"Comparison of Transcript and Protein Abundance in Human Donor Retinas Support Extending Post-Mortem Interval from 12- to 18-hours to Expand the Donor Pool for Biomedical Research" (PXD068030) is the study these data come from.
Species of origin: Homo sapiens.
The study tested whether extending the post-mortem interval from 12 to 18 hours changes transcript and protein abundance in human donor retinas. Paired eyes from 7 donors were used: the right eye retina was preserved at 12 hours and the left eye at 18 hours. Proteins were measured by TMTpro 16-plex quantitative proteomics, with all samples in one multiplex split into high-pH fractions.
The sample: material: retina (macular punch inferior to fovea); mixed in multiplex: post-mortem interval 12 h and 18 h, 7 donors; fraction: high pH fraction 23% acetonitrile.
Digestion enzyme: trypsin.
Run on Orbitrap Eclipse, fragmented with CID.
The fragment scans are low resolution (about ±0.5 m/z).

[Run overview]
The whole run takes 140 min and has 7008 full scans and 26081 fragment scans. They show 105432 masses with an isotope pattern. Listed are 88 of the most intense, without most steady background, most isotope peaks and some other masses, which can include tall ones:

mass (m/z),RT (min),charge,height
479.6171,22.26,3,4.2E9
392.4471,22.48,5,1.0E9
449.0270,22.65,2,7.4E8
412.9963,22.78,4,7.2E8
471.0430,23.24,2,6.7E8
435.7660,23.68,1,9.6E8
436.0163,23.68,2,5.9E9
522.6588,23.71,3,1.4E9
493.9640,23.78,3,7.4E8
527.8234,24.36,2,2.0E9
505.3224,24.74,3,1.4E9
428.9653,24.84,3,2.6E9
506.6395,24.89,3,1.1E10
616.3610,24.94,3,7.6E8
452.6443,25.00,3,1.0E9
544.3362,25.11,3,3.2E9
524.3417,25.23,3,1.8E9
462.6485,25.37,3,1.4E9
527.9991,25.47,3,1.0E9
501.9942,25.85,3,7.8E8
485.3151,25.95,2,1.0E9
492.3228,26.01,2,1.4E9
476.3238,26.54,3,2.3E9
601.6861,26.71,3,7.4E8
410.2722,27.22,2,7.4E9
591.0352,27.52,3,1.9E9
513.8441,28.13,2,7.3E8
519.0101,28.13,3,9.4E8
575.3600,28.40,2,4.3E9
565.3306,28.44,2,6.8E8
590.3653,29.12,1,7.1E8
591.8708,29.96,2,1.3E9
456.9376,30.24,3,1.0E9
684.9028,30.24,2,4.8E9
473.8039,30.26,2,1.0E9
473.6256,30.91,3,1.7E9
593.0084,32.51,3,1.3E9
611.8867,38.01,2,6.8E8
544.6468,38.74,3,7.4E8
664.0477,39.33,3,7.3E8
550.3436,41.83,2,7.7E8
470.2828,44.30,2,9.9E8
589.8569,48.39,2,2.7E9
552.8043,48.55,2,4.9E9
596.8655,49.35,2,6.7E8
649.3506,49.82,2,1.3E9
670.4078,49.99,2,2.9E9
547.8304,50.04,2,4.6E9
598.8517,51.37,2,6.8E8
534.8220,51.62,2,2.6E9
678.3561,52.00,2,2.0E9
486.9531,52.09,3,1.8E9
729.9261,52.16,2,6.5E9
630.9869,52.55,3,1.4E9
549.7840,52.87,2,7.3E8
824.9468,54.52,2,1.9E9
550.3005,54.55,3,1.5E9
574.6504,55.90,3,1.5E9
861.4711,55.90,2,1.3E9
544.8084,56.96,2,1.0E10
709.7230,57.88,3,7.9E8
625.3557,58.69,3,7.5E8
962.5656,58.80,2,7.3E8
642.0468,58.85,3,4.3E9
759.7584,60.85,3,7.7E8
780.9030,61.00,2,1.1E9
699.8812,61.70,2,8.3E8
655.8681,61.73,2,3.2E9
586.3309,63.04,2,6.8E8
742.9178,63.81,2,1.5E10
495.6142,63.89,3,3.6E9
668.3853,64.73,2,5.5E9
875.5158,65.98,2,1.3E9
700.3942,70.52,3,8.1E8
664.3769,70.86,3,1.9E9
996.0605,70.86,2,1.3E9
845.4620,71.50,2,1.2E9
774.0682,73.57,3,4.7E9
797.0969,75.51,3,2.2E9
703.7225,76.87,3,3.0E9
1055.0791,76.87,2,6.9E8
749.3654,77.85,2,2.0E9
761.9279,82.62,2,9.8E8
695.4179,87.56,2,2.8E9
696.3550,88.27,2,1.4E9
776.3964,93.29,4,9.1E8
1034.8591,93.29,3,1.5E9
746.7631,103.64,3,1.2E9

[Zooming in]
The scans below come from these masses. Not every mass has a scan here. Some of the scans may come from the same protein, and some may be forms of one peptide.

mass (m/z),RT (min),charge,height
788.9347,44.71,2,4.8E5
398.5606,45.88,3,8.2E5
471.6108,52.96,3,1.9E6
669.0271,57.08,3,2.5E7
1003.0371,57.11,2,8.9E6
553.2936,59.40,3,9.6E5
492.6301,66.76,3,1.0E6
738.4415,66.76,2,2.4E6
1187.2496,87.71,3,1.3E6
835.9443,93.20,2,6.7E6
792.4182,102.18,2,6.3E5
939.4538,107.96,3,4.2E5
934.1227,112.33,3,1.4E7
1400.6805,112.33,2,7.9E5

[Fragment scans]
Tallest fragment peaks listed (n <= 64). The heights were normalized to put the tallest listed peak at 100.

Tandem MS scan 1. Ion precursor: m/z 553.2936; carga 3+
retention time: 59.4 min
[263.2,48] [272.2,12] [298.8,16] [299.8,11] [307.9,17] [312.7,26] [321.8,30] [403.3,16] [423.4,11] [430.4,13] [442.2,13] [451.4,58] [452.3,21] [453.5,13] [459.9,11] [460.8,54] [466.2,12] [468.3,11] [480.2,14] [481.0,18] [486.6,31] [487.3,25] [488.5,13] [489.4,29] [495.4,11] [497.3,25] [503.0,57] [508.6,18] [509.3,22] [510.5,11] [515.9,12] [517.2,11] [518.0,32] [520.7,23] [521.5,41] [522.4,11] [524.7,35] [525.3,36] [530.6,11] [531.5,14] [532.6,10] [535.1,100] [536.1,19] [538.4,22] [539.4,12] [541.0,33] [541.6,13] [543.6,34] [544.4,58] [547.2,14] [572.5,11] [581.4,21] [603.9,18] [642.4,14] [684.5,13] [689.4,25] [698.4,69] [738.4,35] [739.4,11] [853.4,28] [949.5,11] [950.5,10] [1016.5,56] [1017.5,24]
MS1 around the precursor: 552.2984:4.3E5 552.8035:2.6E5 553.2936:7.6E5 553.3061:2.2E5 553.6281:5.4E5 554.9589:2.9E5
Suggested sequence: [TMTpro]-HTVYDGALPHPF (confidence 0.99)
Protein: Low-density lipoprotein receptor-related protein 2 (LRP2, P98164)
Matched peaks:
- 698.4: b(10)²⁺
- 1016.5: y(9)
- 460.8: b(5)²⁺
- 263.2: y(2)
- 524.7: b(7)²⁺
- 738.4: y(7)
- 321.8: b(3)²⁺
- 489.4: b(6)²⁺
- 853.4: y(8)
- 497.3: y(4)
- 689.4: b(10)-H2O²⁺
- 1017.5: y(9) isotope
- 581.4: b(8)²⁺
- 403.3: b(4)²⁺
- 642.4: b(3)
- 272.2: b(2)²⁺
- 572.5: b(8)-H2O²⁺
- 739.4: y(7) isotope

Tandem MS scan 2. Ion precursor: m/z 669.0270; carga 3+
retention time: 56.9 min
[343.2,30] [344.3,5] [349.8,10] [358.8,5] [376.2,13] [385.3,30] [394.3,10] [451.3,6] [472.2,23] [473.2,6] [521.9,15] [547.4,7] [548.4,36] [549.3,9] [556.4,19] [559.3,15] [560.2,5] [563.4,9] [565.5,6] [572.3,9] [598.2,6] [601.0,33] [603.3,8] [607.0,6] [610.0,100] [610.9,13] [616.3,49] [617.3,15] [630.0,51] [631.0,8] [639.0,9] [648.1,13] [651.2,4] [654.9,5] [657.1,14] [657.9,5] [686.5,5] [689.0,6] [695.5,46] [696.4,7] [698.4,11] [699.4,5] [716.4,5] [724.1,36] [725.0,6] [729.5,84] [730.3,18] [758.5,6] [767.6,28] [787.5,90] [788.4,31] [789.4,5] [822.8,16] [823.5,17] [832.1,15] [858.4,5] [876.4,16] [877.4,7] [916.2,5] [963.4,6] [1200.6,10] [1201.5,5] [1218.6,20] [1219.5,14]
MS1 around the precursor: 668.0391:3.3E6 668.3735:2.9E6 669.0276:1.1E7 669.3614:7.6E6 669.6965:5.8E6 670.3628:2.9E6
Suggested sequence: [TMTpro]-APVGSAPGTSFLGSEPAR (confidence 0.99)
Protein: Phytanoyl-CoA dioxygenase domain-containing protein 1 (PHYHD1, Q5SRE7)
Matched peaks:
- 610.0: y(12)²⁺
- 787.5: b(6)
- 729.5: y(7)
- 630.0: b(11)-H2O²⁺
- 616.3: y(6)
- 695.5: b(12)²⁺
- 724.1: b(13)²⁺
- 601.0: y(12)-H2O²⁺
- 788.4: b(6) isotope
- 343.2: y(3)
- 767.6: b(14)²⁺
- 472.2: y(4)
- 1218.6: y(12)
- 556.4: b(10)-H2O²⁺
- 730.3: y(7) isotope
- 822.8: b(15)-H2O²⁺
- 876.4: y(8)
- 559.3: y(5)
- 832.1: b(15)²⁺
- 617.3: y(6) isotope
- 521.9: b(9)²⁺
- 1219.5: y(12) isotope
- 376.2: b(1)
- 698.4: b(5)-H2O
- 394.3: b(6)²⁺
- 1200.6: y(12)-H2O
- 572.3: b(3)
- 639.0: b(11)²⁺
- 877.4: y(8) isotope
- 689.0: y(14)²⁺
- 565.5: b(10)²⁺
- 963.4: y(9)
- 686.5: b(12)-H2O²⁺
- 560.2: y(5) isotope
- 916.2: b(17)²⁺
- 716.4: b(5)
- 858.4: y(8)-H2O
- 699.4: b(5)-H2O isotope

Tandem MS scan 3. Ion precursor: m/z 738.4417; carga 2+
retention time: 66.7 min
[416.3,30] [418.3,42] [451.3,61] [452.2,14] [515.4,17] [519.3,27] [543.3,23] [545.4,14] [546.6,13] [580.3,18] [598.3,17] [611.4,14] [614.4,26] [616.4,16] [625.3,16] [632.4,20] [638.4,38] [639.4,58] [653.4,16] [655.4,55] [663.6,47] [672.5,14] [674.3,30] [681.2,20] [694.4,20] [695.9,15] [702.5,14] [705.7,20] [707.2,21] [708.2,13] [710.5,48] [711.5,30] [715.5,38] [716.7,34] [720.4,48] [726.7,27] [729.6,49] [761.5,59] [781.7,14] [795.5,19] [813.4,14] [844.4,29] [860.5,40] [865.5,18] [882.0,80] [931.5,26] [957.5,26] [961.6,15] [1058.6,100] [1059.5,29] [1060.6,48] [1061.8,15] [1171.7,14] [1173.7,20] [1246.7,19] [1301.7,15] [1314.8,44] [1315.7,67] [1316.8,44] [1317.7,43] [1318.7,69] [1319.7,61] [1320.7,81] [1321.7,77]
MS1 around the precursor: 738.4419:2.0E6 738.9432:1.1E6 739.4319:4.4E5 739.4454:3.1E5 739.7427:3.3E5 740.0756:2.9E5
Suggested sequence: [TMTpro]-LTIEVAELQR (confidence 0.99)
Protein: Cingulin-like protein 1 (CGNL1, Q0VF96)
Matched peaks:
- 1058.6: y(9)
- 761.5: b(4)
- 729.6: parent-H2O²⁺
- 1060.6: b(7)
- 418.3: b(1)
- 860.5: b(5)
- 715.5: y(6)
- 416.3: y(3)
- 1059.5: y(9) isotope
- 844.4: y(7)
- 519.3: b(2)
- 931.5: b(6)
- 957.5: y(8)
- 614.4: b(3)-H2O
- 632.4: b(3)
- 1173.7: b(8)
- 598.3: y(5)-H2O
- 616.4: y(5)
- 1301.7: b(9)
- 1061.8: b(7) isotope
- 545.4: y(4)

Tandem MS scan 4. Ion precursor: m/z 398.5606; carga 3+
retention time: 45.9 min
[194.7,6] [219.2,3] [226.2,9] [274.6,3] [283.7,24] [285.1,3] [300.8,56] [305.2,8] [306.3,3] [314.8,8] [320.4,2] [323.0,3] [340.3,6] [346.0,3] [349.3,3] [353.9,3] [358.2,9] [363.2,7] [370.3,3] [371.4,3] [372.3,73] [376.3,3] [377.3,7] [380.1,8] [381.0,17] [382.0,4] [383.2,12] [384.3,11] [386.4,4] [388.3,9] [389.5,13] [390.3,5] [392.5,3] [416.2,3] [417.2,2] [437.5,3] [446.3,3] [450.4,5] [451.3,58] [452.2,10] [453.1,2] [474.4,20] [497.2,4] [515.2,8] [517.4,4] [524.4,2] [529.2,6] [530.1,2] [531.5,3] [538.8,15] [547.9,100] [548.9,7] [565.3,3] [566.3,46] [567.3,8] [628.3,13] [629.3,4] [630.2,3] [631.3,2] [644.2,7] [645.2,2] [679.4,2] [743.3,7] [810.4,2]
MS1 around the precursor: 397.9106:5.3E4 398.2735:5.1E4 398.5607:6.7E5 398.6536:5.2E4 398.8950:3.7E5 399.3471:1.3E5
Suggested sequence: VFHMLDK[TMTpro] (confidence 0.99)
Protein: Parvalbumin alpha (PVALB, P20472)
Matched peaks:
- 547.9: y(6)²⁺
- 372.3: b(6)²⁺
- 451.3: y(1)
- 566.3: y(2)
- 283.7: y(2)²⁺
- 474.4: y(5)²⁺
- 538.8: y(6)-H2O²⁺
- 628.3: b(5)
- 452.2: y(1) isotope
- 226.2: y(1)²⁺
- 515.2: b(4)
- 567.3: y(2) isotope
- 743.3: b(6)
- 497.2: b(4)-H2O
- 629.3: b(5) isotope
- 679.4: y(3)
- 810.4: y(4)

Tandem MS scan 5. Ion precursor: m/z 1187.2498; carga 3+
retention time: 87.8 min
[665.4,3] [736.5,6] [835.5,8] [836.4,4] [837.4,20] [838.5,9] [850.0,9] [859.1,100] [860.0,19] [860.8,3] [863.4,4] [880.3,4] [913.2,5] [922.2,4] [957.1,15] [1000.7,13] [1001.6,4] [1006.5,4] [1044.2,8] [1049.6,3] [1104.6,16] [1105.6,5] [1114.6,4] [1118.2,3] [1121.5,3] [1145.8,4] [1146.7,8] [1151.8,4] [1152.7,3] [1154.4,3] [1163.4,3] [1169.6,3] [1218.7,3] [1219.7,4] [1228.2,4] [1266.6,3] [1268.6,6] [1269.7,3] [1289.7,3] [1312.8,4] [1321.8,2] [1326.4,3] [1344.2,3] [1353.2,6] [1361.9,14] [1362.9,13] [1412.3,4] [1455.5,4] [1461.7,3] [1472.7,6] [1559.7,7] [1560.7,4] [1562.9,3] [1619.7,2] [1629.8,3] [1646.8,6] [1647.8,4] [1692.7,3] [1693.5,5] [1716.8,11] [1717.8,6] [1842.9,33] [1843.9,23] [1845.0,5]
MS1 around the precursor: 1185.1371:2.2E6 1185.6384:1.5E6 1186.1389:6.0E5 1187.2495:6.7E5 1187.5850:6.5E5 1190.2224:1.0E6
Suggested sequence: [TMTpro]-SSSVAVGNDFGFSSPVPGTGDANPAVSEDALFR as its M+1 isotope (confidence 0.99)
Protein: CUE domain-containing protein 1 (CUEDC1, Q9NWM3)
Matched peaks:
- 859.1: y(17)²⁺
- 1842.9: b(16)
- 1843.9: b(16) isotope
- 837.4: y(7)
- 1104.6: y(10)
- 957.1: y(19)²⁺
- 1361.9: b(26)²⁺
- 1000.7: y(20)²⁺
- 1716.8: y(17)
- 850.0: y(17)-H2O²⁺
- 838.5: y(7) isotope
- 1044.2: y(21)²⁺
- 835.5: b(6)
- 1559.7: b(13)
- 1646.8: b(14)
- 1717.8: y(17) isotope
- 1472.7: b(12)
- 736.5: b(5)
- 1268.6: b(10)
- 1105.6: y(10) isotope
- 1647.8: b(14) isotope
- 1006.5: b(8)
- 1560.7: b(13) isotope
- 1228.2: b(23)²⁺
- 1412.3: y(28)²⁺
- 836.4: b(6) isotope
- 1269.7: b(10) isotope
- 1289.7: y(12)
- 665.4: b(4)
- 1121.5: b(9)
- 1629.8: b(14)-NH3
- 1461.7: y(14)
- 1218.7: y(11)
- 1049.6: b(19)²⁺
- 1619.7: y(16)

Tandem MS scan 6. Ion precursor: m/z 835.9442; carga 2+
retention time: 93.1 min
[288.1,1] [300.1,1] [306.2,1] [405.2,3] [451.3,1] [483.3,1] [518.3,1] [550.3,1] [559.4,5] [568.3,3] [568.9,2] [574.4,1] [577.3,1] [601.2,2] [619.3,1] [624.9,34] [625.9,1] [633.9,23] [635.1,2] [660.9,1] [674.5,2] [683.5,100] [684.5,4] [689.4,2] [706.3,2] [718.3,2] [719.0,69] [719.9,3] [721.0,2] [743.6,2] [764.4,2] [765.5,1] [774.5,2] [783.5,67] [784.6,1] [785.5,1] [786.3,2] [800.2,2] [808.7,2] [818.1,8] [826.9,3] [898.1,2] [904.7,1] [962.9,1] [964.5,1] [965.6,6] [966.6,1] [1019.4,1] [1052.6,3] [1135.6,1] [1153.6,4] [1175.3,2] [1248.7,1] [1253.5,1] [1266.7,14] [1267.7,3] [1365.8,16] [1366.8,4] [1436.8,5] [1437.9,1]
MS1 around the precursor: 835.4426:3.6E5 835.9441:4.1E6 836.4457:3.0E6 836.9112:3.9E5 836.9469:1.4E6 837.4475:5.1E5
Suggested sequence: [TMTpro]-IGVDEFSTLVAES (confidence 0.90)
Protein: Parvalbumin alpha (PVALB, P20472)
Matched peaks:
- 1365.8: b(10)
- 1266.7: b(9)
- 965.6: b(6)
- 1436.8: b(11)
- 1153.6: b(8)
- 1366.8: b(10) isotope
- 826.9: parent-H2O²⁺
- 1052.6: b(7)
- 1267.7: b(9) isotope
- 405.2: y(4)
- 689.4: b(4)
- 601.2: y(6)-H2O
- 306.2: y(3)
- 1437.9: b(11) isotope
- 966.6: b(6) isotope
- 518.3: y(5)

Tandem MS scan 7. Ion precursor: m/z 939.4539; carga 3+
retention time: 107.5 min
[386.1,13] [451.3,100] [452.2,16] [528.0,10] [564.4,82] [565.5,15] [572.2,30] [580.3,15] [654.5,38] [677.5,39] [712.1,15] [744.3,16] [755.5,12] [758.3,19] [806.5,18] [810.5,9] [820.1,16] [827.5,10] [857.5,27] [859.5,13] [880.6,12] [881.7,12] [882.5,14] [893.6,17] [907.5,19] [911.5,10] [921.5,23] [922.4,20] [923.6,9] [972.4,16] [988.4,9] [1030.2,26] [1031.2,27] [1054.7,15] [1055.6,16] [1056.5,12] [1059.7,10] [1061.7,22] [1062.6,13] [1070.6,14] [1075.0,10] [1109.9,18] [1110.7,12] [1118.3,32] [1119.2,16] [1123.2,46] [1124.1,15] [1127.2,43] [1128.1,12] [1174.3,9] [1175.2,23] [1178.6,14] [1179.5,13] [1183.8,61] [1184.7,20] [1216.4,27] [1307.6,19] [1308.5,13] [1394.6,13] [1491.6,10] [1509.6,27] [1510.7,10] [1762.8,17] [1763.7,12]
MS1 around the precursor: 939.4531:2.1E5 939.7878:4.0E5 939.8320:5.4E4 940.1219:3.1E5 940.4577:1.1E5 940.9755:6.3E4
Suggested sequence: [Acetyl]-TGNAGEWC[Carbamidomethyl]LM[Oxidation]ESDPGVFTELIK[TMTpro] (confidence 0.99)
Protein: Ubiquitin carboxyl-terminal hydrolase isozyme L5 (UCHL5, Q9Y5K5)
Matched peaks:
- 451.3: y(1)
- 564.4: y(2)
- 1183.8: b(21)²⁺
- 1123.2: y(16)²⁺
- 1127.2: b(20)²⁺
- 677.5: y(3)
- 654.5: b(11)²⁺ or y(9)²⁺
- 1118.3: b(20)-H2O²⁺
- 572.2: b(6)
- 1509.6: b(13)
- 1216.4: y(18)²⁺
- 1030.2: y(15)²⁺
- 907.5: y(5)
- 758.3: b(7)
- 1307.6: y(9) or b(11)
- 806.5: y(4)
- 1762.8: b(16)
- 893.6: y(13)²⁺
- 820.1: y(12)²⁺
- 452.2: y(1) isotope
- 565.5: y(2) isotope
- 1054.7: y(6)
- 712.1: y(10)²⁺
- 1178.6: b(10) or y(17)-H2O²⁺
- 1070.6: b(19)²⁺
- 386.1: b(4)
- 1394.6: b(12)
- 881.7: b(16)²⁺
- 1763.7: b(16) isotope
- 755.5: y(11)²⁺ or b(13)²⁺
- 1510.7: b(13) isotope
- 528.0: y(6)²⁺

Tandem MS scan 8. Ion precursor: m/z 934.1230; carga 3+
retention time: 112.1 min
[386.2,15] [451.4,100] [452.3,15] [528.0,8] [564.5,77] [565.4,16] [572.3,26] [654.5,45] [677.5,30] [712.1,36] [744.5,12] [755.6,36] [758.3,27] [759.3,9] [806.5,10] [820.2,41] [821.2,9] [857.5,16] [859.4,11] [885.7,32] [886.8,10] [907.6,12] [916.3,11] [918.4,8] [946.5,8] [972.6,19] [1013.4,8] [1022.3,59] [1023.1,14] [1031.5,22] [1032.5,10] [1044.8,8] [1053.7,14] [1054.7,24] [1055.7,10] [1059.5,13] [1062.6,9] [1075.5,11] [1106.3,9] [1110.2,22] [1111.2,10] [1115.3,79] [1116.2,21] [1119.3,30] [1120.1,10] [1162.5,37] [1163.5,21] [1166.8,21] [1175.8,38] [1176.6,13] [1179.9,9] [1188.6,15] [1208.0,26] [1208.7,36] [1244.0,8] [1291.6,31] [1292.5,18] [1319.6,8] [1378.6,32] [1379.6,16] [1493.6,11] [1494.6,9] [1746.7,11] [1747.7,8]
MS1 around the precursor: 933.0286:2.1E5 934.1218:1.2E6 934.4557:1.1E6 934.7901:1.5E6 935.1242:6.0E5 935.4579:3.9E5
Relative to scan 7, the neutral mass is about 15.99 Da lighter. Shared peaks include scan 7's y(2), y(3), y(4), y(5), y(6), y(6)²⁺, y(10)²⁺ and y(12)²⁺. Moved by the same mass, divided by the ion's charge: that scan's b(12) to 1378.6, b(13) to 1493.6, b(16) to 1746.7, b(19)²⁺ to 1062.6, b(20)²⁺ to 1119.3.
Suggested sequence: [Acetyl]-TGNAGEWC[Carbamidomethyl]LMESDPGVFTELIK[TMTpro] (confidence 0.99)
Protein: Ubiquitin carboxyl-terminal hydrolase isozyme L5 (UCHL5, Q9Y5K5)
Matched peaks:
- 451.4: y(1)
- 1115.3: y(16)²⁺
- 564.5: y(2)
- 1022.3: y(15)²⁺
- 654.5: y(9)²⁺
- 820.2: y(12)²⁺
- 1175.8: b(21)²⁺
- 1162.5: b(10)
- 712.1: y(10)²⁺
- 755.6: y(11)²⁺
- 1378.6: b(12)
- 885.7: y(13)²⁺
- 1291.6: b(11)
- 677.5: y(3)
- 1119.3: b(20)²⁺
- 758.3: b(7)
- 1208.0: y(18)²⁺
- 572.3: b(6)
- 1054.7: y(6)
- 1031.5: b(9)
- 1110.2: b(20)-H2O²⁺
- 1163.5: b(10) isotope
- 1292.5: b(11) isotope
- 1379.6: b(12) isotope
- 565.4: y(2) isotope
- 452.3: y(1) isotope
- 386.2: b(4)
- 1053.7: b(19)-H2O²⁺
- 907.6: y(5)
- 1493.6: b(13)
- 1746.7: b(16)
- 1055.7: y(6) isotope
- 1032.5: b(9) isotope
- 806.5: y(4)
- 759.3: b(7) isotope
- 1062.6: b(19)²⁺
- 1179.9: y(17)²⁺
- 1106.3: y(16)-H2O²⁺
- 1494.6: b(13) isotope
- 1244.0: y(19)²⁺
- 528.0: y(6)²⁺
- 918.4: b(8)
- 1747.7: b(16) isotope

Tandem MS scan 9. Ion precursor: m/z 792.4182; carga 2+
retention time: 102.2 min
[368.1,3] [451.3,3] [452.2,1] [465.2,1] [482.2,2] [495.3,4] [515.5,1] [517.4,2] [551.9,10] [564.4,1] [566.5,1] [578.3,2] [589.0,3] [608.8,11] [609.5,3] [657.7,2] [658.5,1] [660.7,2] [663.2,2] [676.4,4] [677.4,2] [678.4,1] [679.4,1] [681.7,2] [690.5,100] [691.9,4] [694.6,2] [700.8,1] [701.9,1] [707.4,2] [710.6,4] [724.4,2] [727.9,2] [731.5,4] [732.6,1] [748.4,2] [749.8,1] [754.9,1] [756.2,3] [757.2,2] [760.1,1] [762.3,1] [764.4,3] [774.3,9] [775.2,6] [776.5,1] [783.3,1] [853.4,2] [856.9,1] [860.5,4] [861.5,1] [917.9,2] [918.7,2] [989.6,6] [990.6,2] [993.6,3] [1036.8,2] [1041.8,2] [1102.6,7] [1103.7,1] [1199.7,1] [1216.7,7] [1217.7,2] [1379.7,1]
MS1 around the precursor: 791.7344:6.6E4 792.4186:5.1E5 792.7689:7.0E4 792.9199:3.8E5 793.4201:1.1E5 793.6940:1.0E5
Suggested sequence: [TMTpro]-LVDVEELNYW (confidence 0.90)
Protein: Long-chain-fatty-acid--CoA ligase 6 (ACSL6, Q9UKU0)
Matched peaks:
- 1102.6: b(7)
- 1216.7: b(8)
- 989.6: b(6)
- 731.5: b(4)
- 860.5: b(5)
- 368.1: y(2)
- 707.4: y(5)-NH3
- 724.4: y(5)
- 578.3: y(4)-NH3
- 1217.7: b(8) isotope
- 990.6: b(6) isotope
- 1103.7: b(7) isotope
- 861.5: b(5) isotope
- 732.6: b(4) isotope

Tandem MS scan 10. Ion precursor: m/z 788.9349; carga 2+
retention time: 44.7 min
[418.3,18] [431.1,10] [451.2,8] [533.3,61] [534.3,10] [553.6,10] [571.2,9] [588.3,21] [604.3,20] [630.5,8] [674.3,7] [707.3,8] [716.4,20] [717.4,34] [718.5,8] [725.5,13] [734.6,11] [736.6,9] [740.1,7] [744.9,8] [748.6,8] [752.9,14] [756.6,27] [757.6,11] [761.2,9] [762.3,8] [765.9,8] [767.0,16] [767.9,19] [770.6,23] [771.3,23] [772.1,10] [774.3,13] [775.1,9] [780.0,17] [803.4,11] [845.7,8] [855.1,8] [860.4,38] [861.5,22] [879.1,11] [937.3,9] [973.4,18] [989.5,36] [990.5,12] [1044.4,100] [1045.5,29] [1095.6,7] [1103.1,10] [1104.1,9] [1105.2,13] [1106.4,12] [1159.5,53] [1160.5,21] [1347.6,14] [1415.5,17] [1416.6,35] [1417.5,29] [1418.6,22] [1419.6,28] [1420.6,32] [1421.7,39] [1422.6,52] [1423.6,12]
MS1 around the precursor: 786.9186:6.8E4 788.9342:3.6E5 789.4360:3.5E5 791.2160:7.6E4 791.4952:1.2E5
Suggested sequence: [TMTpro]-IDALGSGAPTSQR (confidence 0.99)
Protein: CUE domain-containing protein 1 (CUEDC1, Q9NWM3)
Matched peaks:
- 1044.4: y(11)
- 533.3: b(2)
- 1159.5: y(12)
- 860.4: y(9)
- 989.5: b(8)
- 717.4: b(4)
- 1045.5: y(11) isotope
- 1160.5: y(12) isotope
- 588.3: y(5)
- 716.4: y(7)
- 604.3: b(3)
- 973.4: y(10)
- 418.3: b(1)
- 780.0: parent-H2O²⁺
- 774.3: b(5)
- 990.5: b(8) isotope
- 803.4: y(8)
- 534.3: b(2) isotope
- 571.2: y(5)-NH3 or y(12)-H2O²⁺
- 718.5: b(4) isotope

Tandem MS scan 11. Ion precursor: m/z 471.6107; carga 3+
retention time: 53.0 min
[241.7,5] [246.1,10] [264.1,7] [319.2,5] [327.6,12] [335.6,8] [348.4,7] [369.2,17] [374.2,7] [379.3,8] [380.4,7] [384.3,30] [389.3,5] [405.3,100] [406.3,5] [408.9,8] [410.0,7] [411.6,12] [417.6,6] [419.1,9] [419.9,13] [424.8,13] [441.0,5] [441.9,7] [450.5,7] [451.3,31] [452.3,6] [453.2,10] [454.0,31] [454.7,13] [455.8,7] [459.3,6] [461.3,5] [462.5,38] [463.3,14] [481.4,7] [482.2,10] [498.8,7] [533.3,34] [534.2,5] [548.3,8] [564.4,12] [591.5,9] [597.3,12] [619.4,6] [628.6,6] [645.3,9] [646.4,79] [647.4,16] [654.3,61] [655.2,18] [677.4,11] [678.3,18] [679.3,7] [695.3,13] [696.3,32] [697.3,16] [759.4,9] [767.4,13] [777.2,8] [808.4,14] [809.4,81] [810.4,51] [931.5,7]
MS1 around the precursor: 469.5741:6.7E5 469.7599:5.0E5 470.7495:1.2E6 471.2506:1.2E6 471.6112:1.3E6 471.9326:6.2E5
Suggested sequence: [TMTpro]-DLLIGDIHGR (confidence 0.99)
Protein: Low-density lipoprotein receptor-related protein 2 (LRP2, P98164)
Matched peaks:
- 646.4: b(3)
- 654.3: y(6)
- 533.3: b(2)
- 384.3: y(7)²⁺
- 655.2: y(6) isotope
- 369.2: y(3)
- 647.4: b(3) isotope
- 767.4: y(7)
- 327.6: y(6)²⁺
- 597.3: y(5)
- 482.2: y(4)
- 591.5: b(8)²⁺
- 759.4: b(4)
- 408.9: b(5)²⁺
- 931.5: b(6)
- 441.0: y(8)²⁺
- 534.2: b(2) isotope
- 241.7: y(4)²⁺

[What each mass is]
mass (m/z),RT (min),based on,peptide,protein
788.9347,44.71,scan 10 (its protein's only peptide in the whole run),[TMTpro]-IDALGSGAPTSQR,CUEDC1 (rests on one peptide)
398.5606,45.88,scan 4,VFHMLDK[TMTpro],PVALB
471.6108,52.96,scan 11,[TMTpro]-DLLIGDIHGR,LRP2
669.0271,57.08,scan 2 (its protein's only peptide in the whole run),[TMTpro]-APVGSAPGTSFLGSEPAR,PHYHD1 (rests on one peptide)
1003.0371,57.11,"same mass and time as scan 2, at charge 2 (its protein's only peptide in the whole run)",[TMTpro]-APVGSAPGTSFLGSEPAR,PHYHD1 (rests on one peptide)
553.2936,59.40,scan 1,[TMTpro]-HTVYDGALPHPF,LRP2
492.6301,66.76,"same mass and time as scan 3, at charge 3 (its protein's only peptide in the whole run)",[TMTpro]-LTIEVAELQR,CGNL1 (rests on one peptide)
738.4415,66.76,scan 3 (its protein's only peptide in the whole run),[TMTpro]-LTIEVAELQR,CGNL1 (rests on one peptide)
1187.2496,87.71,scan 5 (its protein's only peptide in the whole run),[TMTpro]-SSSVAVGNDFGFSSPVPGTGDANPAVSEDALFR as its M+1 isotope,CUEDC1 (rests on one peptide)
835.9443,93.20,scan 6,[TMTpro]-IGVDEFSTLVAES,PVALB
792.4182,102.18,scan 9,[TMTpro]-LVDVEELNYW,ACSL6
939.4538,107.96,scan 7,[Acetyl]-TGNAGEWC[Carbamidomethyl]LM[Oxidation]ESDPGVFTELIK[TMTpro],UCHL5
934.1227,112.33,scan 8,[Acetyl]-TGNAGEWC[Carbamidomethyl]LMESDPGVFTELIK[TMTpro],UCHL5
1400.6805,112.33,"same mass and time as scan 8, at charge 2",[Acetyl]-TGNAGEWC[Carbamidomethyl]LMESDPGVFTELIK[TMTpro],UCHL5

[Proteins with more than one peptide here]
- Scans 1 and 11: 2 peptides of Low-density lipoprotein receptor-related protein 2 (LRP2, P98164). These scans cover residues 403-412 and 3400-3411 of its 4655 residues.
- Scans 4 and 6: 2 peptides of Parvalbumin alpha (PVALB, P20472). These scans cover residues 47-53 and 98-110 of its 110 residues.
- Scans 5 and 10: 2 peptides of CUE domain-containing protein 1 (CUEDC1, Q9NWM3). These scans cover residues 156-168 and 273-305 of its 386 residues.